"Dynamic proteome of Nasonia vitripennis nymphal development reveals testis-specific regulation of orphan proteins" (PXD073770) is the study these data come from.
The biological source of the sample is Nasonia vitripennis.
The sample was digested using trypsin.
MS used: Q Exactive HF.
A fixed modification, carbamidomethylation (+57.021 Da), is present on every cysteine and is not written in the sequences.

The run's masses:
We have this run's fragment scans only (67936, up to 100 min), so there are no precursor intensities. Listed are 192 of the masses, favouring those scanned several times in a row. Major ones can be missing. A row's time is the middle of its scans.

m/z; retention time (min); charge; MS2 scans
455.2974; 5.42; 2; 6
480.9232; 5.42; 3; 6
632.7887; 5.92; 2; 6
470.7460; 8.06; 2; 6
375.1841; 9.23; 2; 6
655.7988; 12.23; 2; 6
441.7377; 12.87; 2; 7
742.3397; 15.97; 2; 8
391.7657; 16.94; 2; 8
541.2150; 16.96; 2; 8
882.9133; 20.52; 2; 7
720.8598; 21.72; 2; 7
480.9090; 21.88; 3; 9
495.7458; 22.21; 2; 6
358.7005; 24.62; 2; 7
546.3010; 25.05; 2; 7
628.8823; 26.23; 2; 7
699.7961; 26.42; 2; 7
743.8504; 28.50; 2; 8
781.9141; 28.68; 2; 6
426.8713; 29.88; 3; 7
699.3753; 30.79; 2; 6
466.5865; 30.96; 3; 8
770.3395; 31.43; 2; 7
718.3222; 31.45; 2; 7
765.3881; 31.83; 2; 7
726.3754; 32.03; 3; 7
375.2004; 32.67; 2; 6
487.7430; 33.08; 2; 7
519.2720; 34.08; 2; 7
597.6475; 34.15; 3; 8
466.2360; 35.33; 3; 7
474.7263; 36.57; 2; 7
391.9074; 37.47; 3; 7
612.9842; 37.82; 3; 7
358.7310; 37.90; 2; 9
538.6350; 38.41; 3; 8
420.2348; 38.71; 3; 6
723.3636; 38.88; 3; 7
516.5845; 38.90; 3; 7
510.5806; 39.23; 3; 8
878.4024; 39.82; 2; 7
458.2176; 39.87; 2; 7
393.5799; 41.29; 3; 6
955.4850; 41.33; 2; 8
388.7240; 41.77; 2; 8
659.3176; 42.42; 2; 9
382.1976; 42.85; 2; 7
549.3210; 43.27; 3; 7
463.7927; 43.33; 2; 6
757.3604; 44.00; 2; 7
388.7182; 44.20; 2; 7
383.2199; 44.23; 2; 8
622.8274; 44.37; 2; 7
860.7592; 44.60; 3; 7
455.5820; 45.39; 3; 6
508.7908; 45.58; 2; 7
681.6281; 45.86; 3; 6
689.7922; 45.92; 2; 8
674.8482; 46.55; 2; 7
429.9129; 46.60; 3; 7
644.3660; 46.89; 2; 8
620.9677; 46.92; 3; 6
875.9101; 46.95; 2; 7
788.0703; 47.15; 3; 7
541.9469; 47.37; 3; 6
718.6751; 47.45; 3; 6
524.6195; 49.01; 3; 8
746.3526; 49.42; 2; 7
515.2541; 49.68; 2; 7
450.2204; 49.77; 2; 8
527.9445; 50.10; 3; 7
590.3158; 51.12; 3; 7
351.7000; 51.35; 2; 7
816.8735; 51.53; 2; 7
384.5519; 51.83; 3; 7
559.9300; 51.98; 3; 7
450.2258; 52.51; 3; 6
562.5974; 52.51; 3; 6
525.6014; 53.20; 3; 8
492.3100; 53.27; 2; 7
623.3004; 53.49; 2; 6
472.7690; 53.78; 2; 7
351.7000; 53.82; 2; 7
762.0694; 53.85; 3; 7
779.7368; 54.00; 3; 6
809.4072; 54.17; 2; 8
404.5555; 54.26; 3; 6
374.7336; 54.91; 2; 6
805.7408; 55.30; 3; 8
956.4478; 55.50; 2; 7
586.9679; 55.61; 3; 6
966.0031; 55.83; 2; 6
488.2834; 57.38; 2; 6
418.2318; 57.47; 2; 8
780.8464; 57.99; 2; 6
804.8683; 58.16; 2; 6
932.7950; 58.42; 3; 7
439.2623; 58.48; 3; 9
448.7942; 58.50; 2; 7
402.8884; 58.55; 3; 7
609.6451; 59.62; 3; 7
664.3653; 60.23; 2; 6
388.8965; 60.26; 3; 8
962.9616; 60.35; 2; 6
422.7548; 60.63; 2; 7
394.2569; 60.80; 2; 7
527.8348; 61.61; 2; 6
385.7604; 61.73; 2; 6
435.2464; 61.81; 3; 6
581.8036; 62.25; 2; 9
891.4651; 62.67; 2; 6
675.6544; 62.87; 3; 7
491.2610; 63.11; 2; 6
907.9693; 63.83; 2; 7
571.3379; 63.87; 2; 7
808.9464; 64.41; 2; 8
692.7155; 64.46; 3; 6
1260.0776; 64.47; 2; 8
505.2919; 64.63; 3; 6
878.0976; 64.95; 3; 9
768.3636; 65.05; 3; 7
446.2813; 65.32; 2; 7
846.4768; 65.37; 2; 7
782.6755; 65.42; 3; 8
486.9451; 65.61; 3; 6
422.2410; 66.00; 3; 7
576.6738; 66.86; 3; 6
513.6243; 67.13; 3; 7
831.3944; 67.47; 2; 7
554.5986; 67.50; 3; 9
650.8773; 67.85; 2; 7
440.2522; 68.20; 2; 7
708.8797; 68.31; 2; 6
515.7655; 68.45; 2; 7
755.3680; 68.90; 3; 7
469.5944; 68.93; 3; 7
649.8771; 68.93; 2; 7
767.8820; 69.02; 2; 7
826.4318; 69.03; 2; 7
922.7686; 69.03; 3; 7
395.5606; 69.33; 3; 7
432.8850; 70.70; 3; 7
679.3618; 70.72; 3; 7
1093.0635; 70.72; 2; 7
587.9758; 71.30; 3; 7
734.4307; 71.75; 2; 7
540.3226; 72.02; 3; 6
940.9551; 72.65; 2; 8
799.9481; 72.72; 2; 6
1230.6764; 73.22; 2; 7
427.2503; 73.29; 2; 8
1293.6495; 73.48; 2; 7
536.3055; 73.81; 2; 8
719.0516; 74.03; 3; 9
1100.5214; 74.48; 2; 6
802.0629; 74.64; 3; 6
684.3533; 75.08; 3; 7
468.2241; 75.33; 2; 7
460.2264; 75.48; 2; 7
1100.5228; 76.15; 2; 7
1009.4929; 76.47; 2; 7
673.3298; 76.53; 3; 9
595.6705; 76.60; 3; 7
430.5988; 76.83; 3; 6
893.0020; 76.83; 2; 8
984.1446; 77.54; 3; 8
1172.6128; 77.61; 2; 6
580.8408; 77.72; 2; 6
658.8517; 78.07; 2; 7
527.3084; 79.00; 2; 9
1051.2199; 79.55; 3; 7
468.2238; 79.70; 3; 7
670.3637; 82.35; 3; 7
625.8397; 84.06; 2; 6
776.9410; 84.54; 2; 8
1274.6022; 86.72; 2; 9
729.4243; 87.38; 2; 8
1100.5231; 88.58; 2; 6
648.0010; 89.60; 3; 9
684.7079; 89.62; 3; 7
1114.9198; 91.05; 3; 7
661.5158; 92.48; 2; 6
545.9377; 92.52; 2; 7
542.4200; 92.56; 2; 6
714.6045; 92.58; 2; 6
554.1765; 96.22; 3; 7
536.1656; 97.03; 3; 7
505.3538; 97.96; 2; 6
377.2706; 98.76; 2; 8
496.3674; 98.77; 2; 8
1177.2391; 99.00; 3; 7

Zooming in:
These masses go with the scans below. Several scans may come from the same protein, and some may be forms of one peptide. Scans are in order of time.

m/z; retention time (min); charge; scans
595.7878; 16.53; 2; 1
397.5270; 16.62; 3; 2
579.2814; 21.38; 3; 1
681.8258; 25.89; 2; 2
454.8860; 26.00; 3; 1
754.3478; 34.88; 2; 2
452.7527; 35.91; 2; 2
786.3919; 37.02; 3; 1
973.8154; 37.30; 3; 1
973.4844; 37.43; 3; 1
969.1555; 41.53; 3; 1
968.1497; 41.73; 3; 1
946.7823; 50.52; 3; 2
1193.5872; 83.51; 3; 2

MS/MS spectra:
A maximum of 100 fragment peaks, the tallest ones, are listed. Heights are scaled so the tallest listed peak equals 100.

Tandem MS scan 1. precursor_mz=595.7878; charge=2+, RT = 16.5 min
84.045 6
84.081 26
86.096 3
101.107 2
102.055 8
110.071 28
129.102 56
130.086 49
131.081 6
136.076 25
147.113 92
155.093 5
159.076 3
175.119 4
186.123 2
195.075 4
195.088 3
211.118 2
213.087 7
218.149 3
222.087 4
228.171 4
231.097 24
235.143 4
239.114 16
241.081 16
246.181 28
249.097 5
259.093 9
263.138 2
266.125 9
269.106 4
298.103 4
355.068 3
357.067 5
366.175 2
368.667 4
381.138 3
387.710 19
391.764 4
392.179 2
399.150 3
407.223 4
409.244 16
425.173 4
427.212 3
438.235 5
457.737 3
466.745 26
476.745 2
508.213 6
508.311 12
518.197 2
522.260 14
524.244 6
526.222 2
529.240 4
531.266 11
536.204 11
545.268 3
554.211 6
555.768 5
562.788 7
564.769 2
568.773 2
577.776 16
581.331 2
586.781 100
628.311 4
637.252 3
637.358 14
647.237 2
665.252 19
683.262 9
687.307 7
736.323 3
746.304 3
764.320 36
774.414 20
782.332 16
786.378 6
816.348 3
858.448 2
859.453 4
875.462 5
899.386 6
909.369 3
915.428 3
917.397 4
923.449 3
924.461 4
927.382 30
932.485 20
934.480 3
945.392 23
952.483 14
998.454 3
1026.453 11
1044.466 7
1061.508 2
Leading candidate: EEGTHEVYVK - 0.99
Annotation: 84.05 = imm. E-H2O | 84.08 = imm. K-NH3 | 101.11 = imm. K | 102.06 = a1 | 110.07 = imm. H | 129.10 = y1-H2O | 130.09 = y1-NH3 | 131.08 = int(GT-CO) | 136.08 = imm. Y | 147.11 = y1 | 159.08 = int(GT) | 211.12 = int(TH-CO) | 228.17 = y2-H2O | 231.10 = a2 | 235.14 = int(VY-CO) | 239.11 = int(TH) | 241.08 = b2-H2O | 246.18 = y2 | 259.09 = b2 | 263.14 = int(VY) | 298.10 = b3-H2O | 366.18 = int(HEV) | 387.71 = y6²⁺ | 392.18 = int(EVY) | 399.15 = b4-H2O | 409.24 = y3 | 438.24 = y7²⁺ | 457.74 = y8-H2O²⁺ | 466.75 = y8²⁺ | 508.31 = y4 | 522.26 = y9-H2O²⁺ | 529.24 = int(HEVY) | 531.27 = y9²⁺ | 536.20 = b5-H2O | 586.78 = parent-H2O²⁺ | 637.36 = y5 | 665.25 = b6-H2O | 683.26 = b6 | 764.32 = b7-H2O | 774.41 = y6 | 782.33 = b7 | 875.46 = y7 | 917.40 = a8 | 927.38 = b8-H2O | 932.49 = y8 | 945.39 = b8 | 1026.45 = b9-H2O | 1044.47 = b9

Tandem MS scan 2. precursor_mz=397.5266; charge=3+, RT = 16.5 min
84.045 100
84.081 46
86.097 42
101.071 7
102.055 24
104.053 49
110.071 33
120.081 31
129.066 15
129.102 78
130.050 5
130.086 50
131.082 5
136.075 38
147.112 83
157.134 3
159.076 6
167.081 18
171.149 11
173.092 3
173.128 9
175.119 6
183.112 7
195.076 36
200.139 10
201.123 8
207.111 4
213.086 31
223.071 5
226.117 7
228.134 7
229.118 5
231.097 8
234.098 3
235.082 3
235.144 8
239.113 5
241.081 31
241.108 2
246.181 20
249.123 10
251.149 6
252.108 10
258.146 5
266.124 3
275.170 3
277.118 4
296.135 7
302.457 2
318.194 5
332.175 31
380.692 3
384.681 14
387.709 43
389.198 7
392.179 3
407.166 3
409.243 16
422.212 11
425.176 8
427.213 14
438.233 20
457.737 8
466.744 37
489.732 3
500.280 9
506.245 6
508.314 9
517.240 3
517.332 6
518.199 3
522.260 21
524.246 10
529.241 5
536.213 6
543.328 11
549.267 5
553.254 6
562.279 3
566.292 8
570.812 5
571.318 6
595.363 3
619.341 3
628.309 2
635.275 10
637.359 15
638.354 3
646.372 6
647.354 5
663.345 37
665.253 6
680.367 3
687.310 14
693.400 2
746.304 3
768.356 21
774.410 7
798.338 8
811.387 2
The same neutral mass as scan 1, in a different charge state and at about the same time. The peaks in common include that scan's y2, y3, y4, y5, y6, y6²⁺, y7²⁺ and y8²⁺.
Leading candidate: EEGTHEVYVK - 0.99
Annotation: 84.05 = imm. E-H2O | 84.08 = imm. K-NH3 | 102.06 = a1 | 110.07 = imm. H | 129.10 = y1-H2O | 130.09 = y1-NH3 | 136.08 = imm. Y | 147.11 = y1 | 231.10 = a2 | 241.08 = b2-H2O | 246.18 = y2 | 296.14 = int(GTH) | 387.71 = y6²⁺ | 392.18 = int(EVY) | 409.24 = y3 | 425.18 = int(EGTH) | 438.23 = y7²⁺ | 457.74 = y8-H2O²⁺ | 466.74 = y8²⁺ | 508.31 = y4 | 522.26 = y9-H2O²⁺ | 529.24 = int(HEVY) | 536.21 = b5-H2O | 619.34 = y5-H2O | 637.36 = y5 | 665.25 = b6-H2O | 774.41 = y6

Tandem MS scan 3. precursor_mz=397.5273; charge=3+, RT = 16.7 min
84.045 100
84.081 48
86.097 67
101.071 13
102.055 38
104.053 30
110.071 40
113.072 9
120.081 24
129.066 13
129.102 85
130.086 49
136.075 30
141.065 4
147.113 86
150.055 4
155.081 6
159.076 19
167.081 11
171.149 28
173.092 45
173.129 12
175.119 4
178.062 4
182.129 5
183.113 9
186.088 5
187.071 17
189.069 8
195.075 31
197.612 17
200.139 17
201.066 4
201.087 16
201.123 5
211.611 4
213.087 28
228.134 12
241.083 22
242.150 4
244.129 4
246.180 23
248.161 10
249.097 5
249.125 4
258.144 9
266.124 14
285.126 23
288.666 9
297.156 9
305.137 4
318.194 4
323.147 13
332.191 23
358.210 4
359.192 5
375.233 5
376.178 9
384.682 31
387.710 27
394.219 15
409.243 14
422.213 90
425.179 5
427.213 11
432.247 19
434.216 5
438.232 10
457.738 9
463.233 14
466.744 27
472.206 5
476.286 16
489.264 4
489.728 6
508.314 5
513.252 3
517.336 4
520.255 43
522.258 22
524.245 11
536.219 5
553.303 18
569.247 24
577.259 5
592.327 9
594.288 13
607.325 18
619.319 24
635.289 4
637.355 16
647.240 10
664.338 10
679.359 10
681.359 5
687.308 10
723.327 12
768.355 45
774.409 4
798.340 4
Same neutral mass as scan 1, in a different charge state and at about the same time. The peaks in common include that scan's y2, y3, y4, y5, y6, y6²⁺, y7²⁺ and y8²⁺.
Leading candidate: EEGTHEVYVK - 0.99
Annotation: 84.05 = imm. E-H2O | 84.08 = imm. K-NH3 | 102.06 = a1 | 110.07 = imm. H | 129.10 = y1-H2O | 130.09 = y1-NH3 | 136.08 = imm. Y | 147.11 = y1 | 241.08 = b2-H2O | 246.18 = y2 | 387.71 = y6²⁺ | 409.24 = y3 | 425.18 = int(EGTH) | 438.23 = y7²⁺ | 457.74 = y8-H2O²⁺ | 466.74 = y8²⁺ | 508.31 = y4 | 522.26 = y9-H2O²⁺ | 637.36 = y5 | 774.41 = y6

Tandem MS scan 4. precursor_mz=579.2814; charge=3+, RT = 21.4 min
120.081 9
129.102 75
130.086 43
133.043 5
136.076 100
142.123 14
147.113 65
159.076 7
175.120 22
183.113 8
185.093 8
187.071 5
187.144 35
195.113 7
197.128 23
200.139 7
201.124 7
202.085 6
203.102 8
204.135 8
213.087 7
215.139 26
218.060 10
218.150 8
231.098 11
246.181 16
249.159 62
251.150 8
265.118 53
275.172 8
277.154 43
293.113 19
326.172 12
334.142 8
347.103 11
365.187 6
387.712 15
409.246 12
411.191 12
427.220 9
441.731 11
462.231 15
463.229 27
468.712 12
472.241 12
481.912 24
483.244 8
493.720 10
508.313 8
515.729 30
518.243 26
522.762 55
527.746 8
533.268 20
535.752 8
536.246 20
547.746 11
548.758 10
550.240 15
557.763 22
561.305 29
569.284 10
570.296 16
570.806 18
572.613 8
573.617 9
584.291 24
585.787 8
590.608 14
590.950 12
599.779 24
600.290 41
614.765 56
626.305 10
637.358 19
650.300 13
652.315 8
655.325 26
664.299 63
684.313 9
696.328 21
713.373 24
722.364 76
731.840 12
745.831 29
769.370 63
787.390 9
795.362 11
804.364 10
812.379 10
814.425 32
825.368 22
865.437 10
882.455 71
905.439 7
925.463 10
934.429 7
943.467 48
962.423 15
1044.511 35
Against scan 1, the neutral mass is about 545.26 Da heavier. Recurring here: that scan's y1, y2, y3, y4, y5 and y6²⁺.
Leading candidate: YEPREEGTHEVYVK - 0.99
Annotation: 129.10 = y1-H2O | 130.09 = y1-NH3 | 136.08 = imm. Y | 147.11 = y1 | 246.18 = y2 | 265.12 = a2 | 293.11 = b2 | 387.71 = y6²⁺ | 409.25 = y3 | 481.91 = y12³⁺ | 508.31 = y4 | 550.24 = b9²⁺ | 614.77 = b10²⁺ | 637.36 = y5 | 664.30 = b11²⁺ | 722.36 = y12²⁺ | 745.83 = b12²⁺ | 795.36 = b13²⁺ | 934.43 = a8 | 962.42 = b8

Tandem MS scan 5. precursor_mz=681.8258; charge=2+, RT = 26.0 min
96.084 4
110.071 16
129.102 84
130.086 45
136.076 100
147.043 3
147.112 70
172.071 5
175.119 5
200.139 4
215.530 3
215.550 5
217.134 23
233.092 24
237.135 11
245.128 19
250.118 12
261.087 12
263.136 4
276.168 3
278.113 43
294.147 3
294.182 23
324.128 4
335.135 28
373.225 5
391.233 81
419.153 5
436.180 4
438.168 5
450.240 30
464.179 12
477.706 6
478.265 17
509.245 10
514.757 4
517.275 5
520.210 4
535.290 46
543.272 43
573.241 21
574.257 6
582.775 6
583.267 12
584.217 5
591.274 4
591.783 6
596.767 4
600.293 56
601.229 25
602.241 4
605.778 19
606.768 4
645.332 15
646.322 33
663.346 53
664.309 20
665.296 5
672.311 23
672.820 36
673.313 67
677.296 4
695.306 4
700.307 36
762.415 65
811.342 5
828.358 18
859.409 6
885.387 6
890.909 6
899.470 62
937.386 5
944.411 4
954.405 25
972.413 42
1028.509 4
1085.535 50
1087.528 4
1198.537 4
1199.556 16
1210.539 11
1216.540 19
Leading candidate: YNGEHVQGSPFK - 0.99
Annotation: 110.07 = imm. H | 129.10 = y1-H2O | 130.09 = y1-NH3 | 136.08 = imm. Y | 147.11 = y1 | 172.07 = int(NG) | 217.13 = int(PF-CO) | 237.14 = int(HV) | 245.13 = int(PF) | 250.12 = a2 | 261.09 = b2-NH3 | 276.17 = y2-H2O | 278.11 = b2 | 294.18 = y2 | 324.13 = int(GEH) | 335.14 = b3 | 373.23 = y3-H2O | 391.23 = y3 | 436.18 = a4 | 450.24 = y8²⁺ | 464.18 = b4 | 477.71 = b9-H2O²⁺ | 478.27 = y4 | 514.76 = y9²⁺ | 517.28 = y5-H2O | 535.29 = y5 | 543.27 = y10²⁺ | 573.24 = a5 | 584.22 = b5-NH3 | 591.78 = y11-NH3²⁺ | 600.29 = y11²⁺ | 601.23 = b5 | 645.33 = y6-H2O | 646.32 = y6-NH3 | 663.35 = y6 | 672.31 = a6 | 672.82 = parent-H2O²⁺ | 673.31 = parent-NH3²⁺ | 700.31 = b6 | 762.42 = y7 | 811.34 = b7-NH3 | 828.36 = b7 | 885.39 = b8 | 899.47 = y8 | 954.41 = b9-H2O | 972.41 = b9 | 1028.51 = y9 | 1085.54 = y10 | 1198.54 = b11-H2O | 1216.54 = b11

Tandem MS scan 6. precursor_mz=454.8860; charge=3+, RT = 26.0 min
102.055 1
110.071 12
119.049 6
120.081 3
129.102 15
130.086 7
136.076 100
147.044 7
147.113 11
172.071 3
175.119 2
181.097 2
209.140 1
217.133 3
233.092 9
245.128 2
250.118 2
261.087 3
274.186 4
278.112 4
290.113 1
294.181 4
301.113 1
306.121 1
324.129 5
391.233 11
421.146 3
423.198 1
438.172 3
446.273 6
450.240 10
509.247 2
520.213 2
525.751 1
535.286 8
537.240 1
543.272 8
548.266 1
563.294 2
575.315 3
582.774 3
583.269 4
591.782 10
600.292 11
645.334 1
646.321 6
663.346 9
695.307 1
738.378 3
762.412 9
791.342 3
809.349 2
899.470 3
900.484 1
Same neutral mass as scan 5, in a different charge state and at about the same time. Recurring here: that scan's y3, y5, y6, y7, y8, y8²⁺, y10²⁺ and y11²⁺.
Leading candidate: YNGEHVQGSPFK - 0.99
Annotation: 102.06 = imm. E | 110.07 = imm. H | 120.08 = imm. F | 129.10 = y1-H2O | 130.09 = y1-NH3 | 136.08 = imm. Y | 147.11 = y1 | 172.07 = int(NG) | 217.13 = int(PF-CO) | 245.13 = int(PF) | 250.12 = a2 | 261.09 = b2-NH3 | 278.11 = b2 | 294.18 = y2 | 301.11 = int(NGE) | 306.12 = int(GEH-H2O) | 324.13 = int(GEH) | 391.23 = y3 | 423.20 = int(GEHV) | 438.17 = int(NGEH) | 450.24 = y8²⁺ | 535.29 = y5 | 543.27 = y10²⁺ | 591.78 = y11-NH3²⁺ | 600.29 = y11²⁺ | 645.33 = y6-H2O | 646.32 = y6-NH3 | 663.35 = y6 | 762.41 = y7 | 899.47 = y8

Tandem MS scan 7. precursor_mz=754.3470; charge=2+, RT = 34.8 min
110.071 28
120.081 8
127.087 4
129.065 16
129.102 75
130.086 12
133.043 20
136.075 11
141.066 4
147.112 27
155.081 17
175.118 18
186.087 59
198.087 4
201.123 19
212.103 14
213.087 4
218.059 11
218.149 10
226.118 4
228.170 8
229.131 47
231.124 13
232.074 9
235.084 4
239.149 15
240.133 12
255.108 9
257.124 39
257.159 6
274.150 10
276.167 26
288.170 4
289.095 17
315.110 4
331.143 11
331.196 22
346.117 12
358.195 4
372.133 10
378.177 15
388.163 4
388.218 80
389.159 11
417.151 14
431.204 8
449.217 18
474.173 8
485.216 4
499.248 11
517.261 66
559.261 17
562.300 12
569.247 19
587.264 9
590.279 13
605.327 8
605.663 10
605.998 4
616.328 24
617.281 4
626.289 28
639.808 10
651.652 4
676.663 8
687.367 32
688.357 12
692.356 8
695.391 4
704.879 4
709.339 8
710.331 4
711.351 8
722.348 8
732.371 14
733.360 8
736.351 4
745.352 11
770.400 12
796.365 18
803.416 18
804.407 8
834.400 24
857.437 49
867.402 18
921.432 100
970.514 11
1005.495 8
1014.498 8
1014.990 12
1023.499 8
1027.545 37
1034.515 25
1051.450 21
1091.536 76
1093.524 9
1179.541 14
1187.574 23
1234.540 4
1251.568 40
Leading candidate: GAGACGLSM(ox)AVEGPSK - 0.99
Annotation: 127.09 = int(GP-CO) | 129.07 = b2 | 129.10 = y1-H2O | 130.09 = y1-NH3 | 133.04 = imm. C(cam) | 147.11 = y1 | 155.08 = int(GP) | 186.09 = b3 | 201.12 = int(LS) | 218.06 = int(CG) | 229.13 = a4 | 232.07 = int(AC) | 257.12 = b4 | 289.10 = int(GAC) | 331.14 = int(CGL) | 331.20 = y3 | 346.12 = int(GACG) | 388.22 = y4 | 389.16 = a5 | 417.15 = b5 | 474.17 = b6 | 499.25 = y5-H2O | 517.26 = y5 | 559.26 = a7 | 569.25 = b7-H2O | 587.26 = b7 | 616.33 = y6 | 617.28 = y12-H2O²⁺ | 626.29 = y12²⁺ | 687.37 = y7 | 722.35 = parent-CH4SO²⁺ | 770.40 = y8-CH4SO | 834.40 = y8 | 857.44 = y9-CH4SO | 921.43 = y9 | 970.51 = y10-CH4SO | 1027.55 = y11-CH4SO | 1034.52 = y10 | 1091.54 = y11 | 1187.57 = y12-CH4SO | 1234.54 = y12-NH3 | 1251.57 = y12

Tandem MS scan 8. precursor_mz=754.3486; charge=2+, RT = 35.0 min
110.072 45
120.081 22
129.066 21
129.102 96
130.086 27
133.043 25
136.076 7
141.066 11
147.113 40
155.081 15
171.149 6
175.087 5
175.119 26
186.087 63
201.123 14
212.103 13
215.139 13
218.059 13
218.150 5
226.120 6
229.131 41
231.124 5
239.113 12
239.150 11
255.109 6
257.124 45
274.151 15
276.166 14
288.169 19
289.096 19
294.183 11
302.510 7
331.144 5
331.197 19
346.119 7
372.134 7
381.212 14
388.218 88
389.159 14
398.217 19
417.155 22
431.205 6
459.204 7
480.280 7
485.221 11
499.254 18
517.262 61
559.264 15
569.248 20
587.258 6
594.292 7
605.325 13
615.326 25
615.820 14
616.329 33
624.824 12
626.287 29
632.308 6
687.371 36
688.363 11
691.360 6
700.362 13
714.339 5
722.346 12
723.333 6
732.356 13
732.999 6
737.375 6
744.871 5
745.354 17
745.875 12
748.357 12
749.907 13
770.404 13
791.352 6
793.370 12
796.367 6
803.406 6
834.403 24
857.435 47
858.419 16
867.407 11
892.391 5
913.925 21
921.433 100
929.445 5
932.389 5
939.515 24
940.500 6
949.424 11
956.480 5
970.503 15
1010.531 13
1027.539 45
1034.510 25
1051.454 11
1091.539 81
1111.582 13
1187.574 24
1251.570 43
The same precursor as scan 7 and at about the same time. The peaks in common include scan 7's y6, y7, y8, y9, y10, y11, y12 and y12²⁺.
Leading candidate: GAGACGLSM(ox)AVEGPSK - 0.99
Annotation: 129.07 = b2 | 129.10 = y1-H2O | 130.09 = y1-NH3 | 133.04 = imm. C(cam) | 147.11 = y1 | 155.08 = int(GP) | 186.09 = b3 | 201.12 = int(LS) | 218.06 = int(CG) | 229.13 = a4 | 239.11 = b4-H2O | 257.12 = b4 | 289.10 = int(GAC) | 331.14 = int(CGL) | 331.20 = y3 | 346.12 = int(GACG) | 388.22 = y4 | 389.16 = a5 | 417.16 = b5 | 499.25 = y5-H2O | 517.26 = y5 | 559.26 = a7 | 569.25 = b7-H2O | 587.26 = b7 | 594.29 = y12-CH4SO²⁺ | 616.33 = y6 | 626.29 = y12²⁺ | 687.37 = y7 | 722.35 = parent-CH4SO²⁺ | 770.40 = y8-CH4SO | 834.40 = y8 | 857.44 = y9-CH4SO | 921.43 = y9 | 1027.54 = y11-CH4SO | 1034.51 = y10 | 1091.54 = y11 | 1187.57 = y12-CH4SO | 1251.57 = y12
Probable second peptide in the scan: LFHTAPNIPHYAK, 2+, precursor 754.90. Ions: 218.15 = y2 | 381.21 = y3 | 398.22 = b3 | 615.33 = y5 | 1111.58 = y10

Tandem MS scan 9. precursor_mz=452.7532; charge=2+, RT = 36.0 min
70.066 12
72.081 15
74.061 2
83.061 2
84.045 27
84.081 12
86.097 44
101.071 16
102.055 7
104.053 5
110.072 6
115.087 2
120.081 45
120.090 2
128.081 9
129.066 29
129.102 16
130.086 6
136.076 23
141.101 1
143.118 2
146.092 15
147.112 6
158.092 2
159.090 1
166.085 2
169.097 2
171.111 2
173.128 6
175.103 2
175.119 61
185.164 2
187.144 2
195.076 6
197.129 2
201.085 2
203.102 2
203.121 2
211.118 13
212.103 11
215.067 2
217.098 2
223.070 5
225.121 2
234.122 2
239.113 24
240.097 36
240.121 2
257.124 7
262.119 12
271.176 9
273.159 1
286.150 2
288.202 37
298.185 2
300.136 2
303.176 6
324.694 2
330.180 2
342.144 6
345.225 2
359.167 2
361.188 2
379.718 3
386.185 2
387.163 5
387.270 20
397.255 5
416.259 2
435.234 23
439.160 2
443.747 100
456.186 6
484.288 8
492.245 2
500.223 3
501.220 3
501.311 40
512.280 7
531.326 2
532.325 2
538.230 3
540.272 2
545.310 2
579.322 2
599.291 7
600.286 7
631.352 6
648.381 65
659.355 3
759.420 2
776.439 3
Leading candidate: QQFNVIR - 0.99
Annotation: 72.08 = imm. V | 84.05 = imm. Q-NH3 | 86.10 = imm. L/I | 101.07 = a1 | 120.08 = imm. F | 158.09 = y1-NH3 | 175.12 = y1 | 234.12 = int(FN-CO) | 239.11 = b2-H2O | 240.10 = b2-NH3 | 257.12 = b2 | 262.12 = int(FN) | 271.18 = y2-NH3 | 288.20 = y2 | 324.69 = y5²⁺ | 361.19 = int(FNV) | 386.19 = b3-H2O | 387.16 = b3-NH3 | 387.27 = y3 | 443.75 = parent-H2O²⁺ | 484.29 = y4-NH3 | 500.22 = b4-H2O | 501.31 = y4 | 599.29 = b5-H2O | 631.35 = y5-NH3 | 648.38 = y5 | 776.44 = y6

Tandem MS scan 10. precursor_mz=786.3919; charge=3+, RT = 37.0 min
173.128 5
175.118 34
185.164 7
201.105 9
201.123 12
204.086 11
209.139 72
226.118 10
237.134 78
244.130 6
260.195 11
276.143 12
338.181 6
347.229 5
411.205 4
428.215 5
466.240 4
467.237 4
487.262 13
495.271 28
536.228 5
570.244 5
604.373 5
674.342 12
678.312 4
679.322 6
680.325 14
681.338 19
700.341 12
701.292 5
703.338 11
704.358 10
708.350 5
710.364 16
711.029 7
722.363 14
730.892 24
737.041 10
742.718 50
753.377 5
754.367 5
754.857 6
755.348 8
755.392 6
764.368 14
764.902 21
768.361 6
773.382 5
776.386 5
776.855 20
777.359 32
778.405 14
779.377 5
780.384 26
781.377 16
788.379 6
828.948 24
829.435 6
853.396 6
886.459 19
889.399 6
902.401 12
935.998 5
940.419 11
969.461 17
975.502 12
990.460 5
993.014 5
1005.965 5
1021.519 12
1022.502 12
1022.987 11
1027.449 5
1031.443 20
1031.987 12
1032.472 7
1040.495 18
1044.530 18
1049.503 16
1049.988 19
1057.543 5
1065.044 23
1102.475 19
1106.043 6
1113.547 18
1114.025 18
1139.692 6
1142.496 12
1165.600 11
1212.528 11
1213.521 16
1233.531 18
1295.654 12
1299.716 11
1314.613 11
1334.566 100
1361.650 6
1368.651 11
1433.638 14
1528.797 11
Leading candidate: MPSGNVDKPVVEDNRDGTVSIK - 0.90
Annotation: 201.11 = a2 | 260.20 = y2 | 347.23 = y3 | 495.27 = y9²⁺ | 604.37 = y6 | 701.29 = b7 | 710.36 = y20³⁺ | 742.72 = y21³⁺ | 764.90 = y14²⁺ | 780.38 = parent-H2O³⁺ | 828.95 = y15²⁺ | 886.46 = y16²⁺ | 936.00 = y17²⁺ | 993.01 = y18²⁺ | 1005.97 = b19²⁺ | 1021.52 = y19²⁺ | 1040.50 = b20-H2O²⁺ | 1049.50 = b20²⁺ | 1065.04 = y20²⁺ | 1106.04 = b21²⁺ | 1368.65 = b13 | 1528.80 = y14

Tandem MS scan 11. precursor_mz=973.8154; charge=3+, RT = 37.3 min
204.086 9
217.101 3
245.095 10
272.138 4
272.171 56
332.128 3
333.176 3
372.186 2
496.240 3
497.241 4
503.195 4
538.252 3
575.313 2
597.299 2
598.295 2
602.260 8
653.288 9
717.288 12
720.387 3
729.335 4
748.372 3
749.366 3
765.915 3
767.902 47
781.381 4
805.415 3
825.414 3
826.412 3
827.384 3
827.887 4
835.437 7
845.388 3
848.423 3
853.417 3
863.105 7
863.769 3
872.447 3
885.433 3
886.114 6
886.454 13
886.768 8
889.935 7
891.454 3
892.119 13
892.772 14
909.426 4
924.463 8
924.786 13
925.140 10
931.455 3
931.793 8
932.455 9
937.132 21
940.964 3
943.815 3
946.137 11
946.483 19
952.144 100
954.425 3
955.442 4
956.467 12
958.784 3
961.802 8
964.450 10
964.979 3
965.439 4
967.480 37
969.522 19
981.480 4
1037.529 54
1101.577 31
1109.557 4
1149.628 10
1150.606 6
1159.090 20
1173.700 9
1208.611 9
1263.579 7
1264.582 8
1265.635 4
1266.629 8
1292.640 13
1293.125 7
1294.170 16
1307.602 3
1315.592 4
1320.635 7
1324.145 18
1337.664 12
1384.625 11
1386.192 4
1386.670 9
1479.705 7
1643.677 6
Leading candidate: M(ox)PSGNVDKPVVEDNRDGTVSIKYEPR with an M+1 precursor - 0.99
Annotation: 217.10 = a2 | 245.10 = b2 | 272.17 = y2 | 332.13 = b3 | 503.20 = b5 | 575.31 = y10²⁺ | 602.26 = b6 | 653.29 = b7-CH4SO | 717.29 = b7 | 767.90 = y13²⁺ | 781.38 = b8-CH4SO | 825.41 = y14²⁺ | 827.38 = b8-H2O | 827.89 = b15²⁺ | 845.39 = b8 | 863.11 = y23³⁺ | 889.94 = y15²⁺ | 892.12 = y24³⁺ | 924.46 = y25³⁺ | 952.14 = parent-CH4SO³⁺ | 955.44 = b18-H2O²⁺ | 964.45 = b18²⁺ | 967.48 = parent-H2O³⁺ | 1037.53 = y18²⁺ | 1101.58 = y19²⁺ | 1149.63 = y10 | 1159.09 = y20²⁺ | 1208.61 = y21²⁺ | 1265.64 = y22²⁺ | 1294.17 = y23²⁺ | 1320.64 = b13-CH4SO | 1324.15 = b24²⁺ | 1337.66 = y24²⁺ | 1384.63 = b13 | 1386.19 = y25²⁺

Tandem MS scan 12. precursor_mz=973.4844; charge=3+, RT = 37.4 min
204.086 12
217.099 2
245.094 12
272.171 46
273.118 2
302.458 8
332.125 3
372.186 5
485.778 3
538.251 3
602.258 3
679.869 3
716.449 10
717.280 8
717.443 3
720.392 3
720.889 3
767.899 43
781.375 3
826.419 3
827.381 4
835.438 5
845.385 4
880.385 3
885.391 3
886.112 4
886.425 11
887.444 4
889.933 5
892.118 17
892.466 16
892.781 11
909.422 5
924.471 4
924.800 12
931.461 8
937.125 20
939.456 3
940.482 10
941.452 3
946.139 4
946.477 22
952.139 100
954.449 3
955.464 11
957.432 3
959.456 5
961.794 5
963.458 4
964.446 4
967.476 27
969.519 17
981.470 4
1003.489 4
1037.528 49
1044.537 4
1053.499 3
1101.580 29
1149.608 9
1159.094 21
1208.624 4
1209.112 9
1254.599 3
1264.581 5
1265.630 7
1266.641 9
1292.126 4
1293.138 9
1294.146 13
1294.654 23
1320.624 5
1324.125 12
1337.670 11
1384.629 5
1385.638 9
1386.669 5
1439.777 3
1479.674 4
Leading candidate: M(ox)PSGNVDKPVVEDNRDGTVSIKYEPR - 0.99
Annotation: 217.10 = a2 | 245.09 = b2 | 272.17 = y2 | 332.13 = b3 | 602.26 = b6 | 717.28 = b7 | 767.90 = y13²⁺ | 781.38 = b8-CH4SO | 827.38 = b8-H2O | 845.39 = b8 | 889.93 = y15²⁺ | 892.12 = y24³⁺ | 924.47 = y25³⁺ | 924.80 = y25³⁺ iso1 | 939.46 = y16²⁺ | 952.14 = parent-CH4SO³⁺ | 964.45 = b18²⁺ | 967.48 = parent-H2O³⁺ | 1037.53 = y18²⁺ | 1101.58 = y19²⁺ | 1149.61 = y10 | 1159.09 = y20²⁺ | 1208.62 = y21²⁺ | 1265.63 = y22²⁺ | 1294.15 = y23²⁺ | 1294.65 = y23²⁺ iso1 | 1324.13 = b24²⁺ | 1337.67 = y24²⁺ | 1384.63 = b13

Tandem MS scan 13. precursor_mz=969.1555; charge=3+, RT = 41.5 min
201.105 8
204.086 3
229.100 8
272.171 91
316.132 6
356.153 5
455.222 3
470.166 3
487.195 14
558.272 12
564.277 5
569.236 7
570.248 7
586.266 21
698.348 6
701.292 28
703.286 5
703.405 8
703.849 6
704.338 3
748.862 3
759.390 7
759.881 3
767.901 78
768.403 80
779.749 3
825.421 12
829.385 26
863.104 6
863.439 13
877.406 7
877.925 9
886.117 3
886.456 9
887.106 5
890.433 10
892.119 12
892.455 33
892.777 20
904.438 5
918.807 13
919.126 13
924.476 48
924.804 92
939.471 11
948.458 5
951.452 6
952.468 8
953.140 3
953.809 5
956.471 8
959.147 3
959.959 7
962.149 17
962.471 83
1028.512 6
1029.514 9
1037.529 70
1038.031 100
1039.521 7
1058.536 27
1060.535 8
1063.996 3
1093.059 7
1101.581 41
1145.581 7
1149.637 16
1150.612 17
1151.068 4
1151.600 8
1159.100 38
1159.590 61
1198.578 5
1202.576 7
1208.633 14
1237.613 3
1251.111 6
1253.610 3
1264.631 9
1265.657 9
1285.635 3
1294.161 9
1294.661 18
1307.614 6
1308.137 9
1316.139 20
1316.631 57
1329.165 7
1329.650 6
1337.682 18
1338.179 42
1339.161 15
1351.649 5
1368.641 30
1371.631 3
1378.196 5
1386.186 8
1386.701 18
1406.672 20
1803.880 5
Leading candidate: MPSGNVDKPVVEDNRDGTVSIKYEPR with an M+3 precursor - 0.99
Annotation: 201.11 = a2 | 229.10 = b2 | 272.17 = y2 | 316.13 = b3 | 356.15 = int(PSGN) | 455.22 = int(PSGNV) | 470.17 = b5-NH3 | 487.20 = b5 | 558.27 = a6 | 564.28 = y4 | 569.24 = b6-NH3 | 570.25 = int(PSGNVD) | 586.27 = b6 | 701.29 = b7 | 759.39 = y13-NH3²⁺ | 767.90 = y13²⁺ | 768.40 = y13²⁺ iso1 | 825.42 = y14²⁺ | 829.39 = b8 | 863.10 = y23³⁺ | 863.44 = y23³⁺ iso1 | 877.41 = b16²⁺ | 892.12 = y24³⁺ | 892.46 = y24³⁺ iso1 | 939.47 = y16²⁺ | 962.15 = parent-H2O³⁺ | 962.47 = parent-NH3³⁺ | 1028.51 = y18-H2O²⁺ | 1037.53 = y18²⁺ | 1038.03 = y18²⁺ iso1 | 1093.06 = y19-NH3²⁺ | 1101.58 = y19²⁺ | 1149.64 = y10 | 1159.10 = y20²⁺ | 1208.63 = y21²⁺ | 1253.61 = b12 | 1264.63 = y11 | 1265.66 = y22²⁺ | 1285.64 = y23-NH3²⁺ | 1294.16 = y23²⁺ | 1294.66 = y23²⁺ iso1 | 1307.61 = b24-NH3²⁺ | 1316.14 = b24²⁺ | 1316.63 = b24²⁺ iso1 | 1329.17 = y24-NH3²⁺ | 1337.68 = y24²⁺ | 1338.18 = y24²⁺ iso1 | 1368.64 = b13 | 1386.19 = y25²⁺

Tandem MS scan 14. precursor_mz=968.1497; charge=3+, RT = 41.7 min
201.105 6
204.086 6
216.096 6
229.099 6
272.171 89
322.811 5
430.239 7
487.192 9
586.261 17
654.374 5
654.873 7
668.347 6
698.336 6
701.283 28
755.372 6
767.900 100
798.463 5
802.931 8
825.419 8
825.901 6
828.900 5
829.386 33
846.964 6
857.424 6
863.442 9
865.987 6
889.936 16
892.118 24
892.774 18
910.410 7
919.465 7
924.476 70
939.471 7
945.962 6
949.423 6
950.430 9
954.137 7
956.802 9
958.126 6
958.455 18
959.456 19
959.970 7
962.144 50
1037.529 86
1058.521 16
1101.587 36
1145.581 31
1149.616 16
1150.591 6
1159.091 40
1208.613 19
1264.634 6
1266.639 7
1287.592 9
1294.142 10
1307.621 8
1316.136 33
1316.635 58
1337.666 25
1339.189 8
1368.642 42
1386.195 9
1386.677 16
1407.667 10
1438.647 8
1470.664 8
Relative to scan 12, this peptide measures about 16.00 Da lighter. The peaks in common include that scan's y16²⁺, y18²⁺, y19²⁺, y20²⁺, y21²⁺, y23²⁺, y24²⁺ and y24³⁺. Shifted by that mass, divided by the ion's charge: that scan's b6 to 586.26, b7 to 701.28, b8 to 829.39, b13 to 1368.64, b24²⁺ to 1316.14.
Leading candidate: MPSGNVDKPVVEDNRDGTVSIKYEPR - 0.99
Annotation: 201.11 = a2 | 229.10 = b2 | 272.17 = y2 | 487.19 = b5 | 586.26 = b6 | 701.28 = b7 | 767.90 = y13²⁺ | 825.42 = y14²⁺ | 829.39 = b8 | 889.94 = y15²⁺ | 892.12 = y24³⁺ | 939.47 = y16²⁺ | 962.14 = parent-H2O³⁺ | 1037.53 = y18²⁺ | 1101.59 = y19²⁺ | 1149.62 = y10 | 1150.59 = y20-NH3²⁺ | 1159.09 = y20²⁺ | 1208.61 = y21²⁺ | 1264.63 = y11 | 1294.14 = y23²⁺ | 1307.62 = b24-NH3²⁺ | 1316.14 = b24²⁺ | 1316.64 = b24²⁺ iso1 | 1337.67 = y24²⁺ | 1368.64 = b13 | 1386.20 = y25²⁺

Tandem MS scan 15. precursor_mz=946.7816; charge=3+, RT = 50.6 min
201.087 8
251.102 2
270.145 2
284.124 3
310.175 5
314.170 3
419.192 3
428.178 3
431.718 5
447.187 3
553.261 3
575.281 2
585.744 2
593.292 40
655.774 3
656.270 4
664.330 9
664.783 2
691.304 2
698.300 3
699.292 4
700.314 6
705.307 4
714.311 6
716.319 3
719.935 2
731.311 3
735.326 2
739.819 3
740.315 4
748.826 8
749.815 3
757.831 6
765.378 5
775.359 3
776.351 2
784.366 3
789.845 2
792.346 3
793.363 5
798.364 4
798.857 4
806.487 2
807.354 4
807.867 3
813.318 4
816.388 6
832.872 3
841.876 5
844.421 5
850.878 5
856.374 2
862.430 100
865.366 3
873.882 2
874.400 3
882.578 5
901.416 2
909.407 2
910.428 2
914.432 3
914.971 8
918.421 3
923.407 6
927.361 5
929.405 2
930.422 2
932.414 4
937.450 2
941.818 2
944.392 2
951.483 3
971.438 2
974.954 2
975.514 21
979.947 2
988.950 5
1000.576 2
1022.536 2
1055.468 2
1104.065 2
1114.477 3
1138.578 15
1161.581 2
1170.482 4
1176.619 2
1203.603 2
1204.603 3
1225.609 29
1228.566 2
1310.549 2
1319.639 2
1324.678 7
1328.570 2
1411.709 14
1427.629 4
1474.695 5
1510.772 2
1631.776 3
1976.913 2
Leading candidate: AEISCHDNKDGTVSVSYLPTAPGEYK - 0.99
Annotation: 201.09 = b2 | 251.10 = int(SY) | 270.15 = int(PTA) | 284.12 = int(PGE) | 310.18 = y2 | 314.17 = b3 | 431.72 = y8²⁺ | 447.19 = int(PGEY) | 553.26 = int(PTAPGE) | 575.28 = y5-H2O | 585.74 = b10²⁺ | 593.29 = y5 | 655.77 = b12-H2O²⁺ | 656.27 = b12-NH3²⁺ | 664.33 = y6 | 664.78 = b12²⁺ | 698.30 = b6 | 705.31 = b13-H2O²⁺ | 714.31 = b13²⁺ | 748.83 = b14-H2O²⁺ | 757.83 = b14²⁺ | 765.38 = y7 | 798.36 = b15-H2O²⁺ | 798.86 = b15-NH3²⁺ | 807.35 = b15²⁺ | 813.32 = b7 | 841.88 = b16-H2O²⁺ | 844.42 = y8-H2O | 850.88 = b16²⁺ | 862.43 = y8 | 923.41 = b17-H2O²⁺ | 927.36 = b8 | 932.41 = b17²⁺ | 975.51 = y9 | 979.95 = b18-H2O²⁺ | 988.95 = b18²⁺ | 1055.47 = b9 | 1138.58 = y10 | 1170.48 = b10 | 1225.61 = y11 | 1310.55 = b12-H2O | 1319.64 = y24²⁺ | 1324.68 = y12 | 1328.57 = b12 | 1411.71 = y13 | 1427.63 = b13 | 1510.77 = y14 | 1976.91 = b18

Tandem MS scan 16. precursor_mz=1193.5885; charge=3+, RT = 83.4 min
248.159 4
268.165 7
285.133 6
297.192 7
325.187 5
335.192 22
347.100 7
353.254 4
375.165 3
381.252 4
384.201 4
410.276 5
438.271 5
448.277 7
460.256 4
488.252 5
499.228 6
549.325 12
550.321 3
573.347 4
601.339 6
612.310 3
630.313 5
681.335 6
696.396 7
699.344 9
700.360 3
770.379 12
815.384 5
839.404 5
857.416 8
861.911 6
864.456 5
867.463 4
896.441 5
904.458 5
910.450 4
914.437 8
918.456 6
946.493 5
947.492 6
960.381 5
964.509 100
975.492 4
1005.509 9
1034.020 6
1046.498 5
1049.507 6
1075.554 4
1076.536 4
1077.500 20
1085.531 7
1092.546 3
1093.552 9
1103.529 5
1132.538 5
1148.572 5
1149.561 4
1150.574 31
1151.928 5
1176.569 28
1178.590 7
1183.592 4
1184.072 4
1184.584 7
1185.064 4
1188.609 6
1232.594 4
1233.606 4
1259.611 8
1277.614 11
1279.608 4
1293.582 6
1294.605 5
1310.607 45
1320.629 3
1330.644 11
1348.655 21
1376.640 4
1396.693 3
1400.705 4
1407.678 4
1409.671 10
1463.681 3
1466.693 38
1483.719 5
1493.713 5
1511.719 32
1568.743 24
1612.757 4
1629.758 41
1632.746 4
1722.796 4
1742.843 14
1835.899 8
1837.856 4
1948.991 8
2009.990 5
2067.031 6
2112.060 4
Leading candidate: FHVDSLASGYVTAYGPGLIYGVCGEPGNFTISTK with an M+1 precursor - 0.99
Annotation: 248.16 = y2 | 268.17 = int(PGL) | 285.13 = b2 | 325.19 = int(GPGL) | 335.19 = y3 | 347.10 = int(CGE) | 375.17 = int(YGPG) | 381.25 = int(PGLI) | 384.20 = b3 | 448.28 = y4 | 499.23 = b4 | 549.33 = y5 | 601.34 = int(PGLIYG) | 630.31 = b12-H2O²⁺ | 681.34 = b6-H2O | 696.40 = y6 | 699.34 = b6 | 770.38 = b7 | 815.38 = y15²⁺ | 839.40 = b8-H2O | 857.42 = b8 | 861.91 = b17²⁺ | 867.46 = y8 | 914.44 = b9 | 918.46 = b18²⁺ | 946.49 = y9-H2O | 947.49 = y9-NH3 | 964.51 = y9 | 1005.51 = y19²⁺ | 1034.02 = y20²⁺ | 1049.51 = a10 | 1075.55 = y10-H2O | 1076.54 = y10-NH3 | 1077.50 = b10 | 1093.55 = y10 | 1148.57 = a11 | 1150.57 = y11 | 1176.57 = b11 | 1259.61 = b12-H2O | 1277.61 = b12 | 1293.58 = y12-NH3 | 1310.61 = y12 | 1330.64 = b13-H2O | 1348.66 = b13 | 1409.67 = y13 | 1466.69 = y14 | 1483.72 = a14 | 1493.71 = b14-H2O | 1511.72 = b14 | 1568.74 = b15 | 1629.76 = y15 | 1722.80 = b17 | 1742.84 = y16 | 1835.90 = b18 | 1948.99 = b19 | 2009.99 = y19 | 2067.03 = y20 | 2112.06 = b20

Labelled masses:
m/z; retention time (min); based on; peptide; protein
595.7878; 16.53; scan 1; EEGTHEVYVK; Calponin-homology (CH) domain-containing protein (A0A7M7LQ93)
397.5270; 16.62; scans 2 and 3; EEGTHEVYVK; Calponin-homology (CH) domain-containing protein (A0A7M7LQ93)
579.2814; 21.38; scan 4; YEPREEGTHEVYVK; Calponin-homology (CH) domain-containing protein (A0A7M7LQ93)
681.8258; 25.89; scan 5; YNGEHVQGSPFK; Calponin-homology (CH) domain-containing protein (A0A7M7LQ93)
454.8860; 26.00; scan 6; YNGEHVQGSPFK; Calponin-homology (CH) domain-containing protein (A0A7M7LQ93)
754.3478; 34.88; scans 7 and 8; GAGACGLSM(ox)AVEGPSK; Calponin-homology (CH) domain-containing protein (A0A7M7LQ93)
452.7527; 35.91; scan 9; QQFNVIR; Calponin-homology (CH) domain-containing protein (A0A7M7LQ93)
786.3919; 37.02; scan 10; MPSGNVDKPVVEDNRDGTVSIK; Calponin-homology (CH) domain-containing protein (A0A7M7LQ93)
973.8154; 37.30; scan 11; M(ox)PSGNVDKPVVEDNRDGTVSIKYEPR with an M+1 precursor; Calponin-homology (CH) domain-containing protein (A0A7M7LQ93)
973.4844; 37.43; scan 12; M(ox)PSGNVDKPVVEDNRDGTVSIKYEPR; Calponin-homology (CH) domain-containing protein (A0A7M7LQ93)
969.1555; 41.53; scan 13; MPSGNVDKPVVEDNRDGTVSIKYEPR with an M+3 precursor; Calponin-homology (CH) domain-containing protein (A0A7M7LQ93)
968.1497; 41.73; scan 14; MPSGNVDKPVVEDNRDGTVSIKYEPR; Calponin-homology (CH) domain-containing protein (A0A7M7LQ93)
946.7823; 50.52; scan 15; AEISCHDNKDGTVSVSYLPTAPGEYK; Calponin-homology (CH) domain-containing protein (A0A7M7LQ93)
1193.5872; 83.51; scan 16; FHVDSLASGYVTAYGPGLIYGVCGEPGNFTISTK with an M+1 precursor; Calponin-homology (CH) domain-containing protein (A0A7M7LQ93)

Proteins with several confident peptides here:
- Scans 1, 2, 3, 4, 5, 6, 7, 8, 9, 10, 11, 12, 13, 14, 15 and 16: 9 peptides of Calponin-homology (CH) domain-containing protein (A0A7M7LQ93). These scans cover residues 1380-1386 and 1406-1529 of its 2242 residues.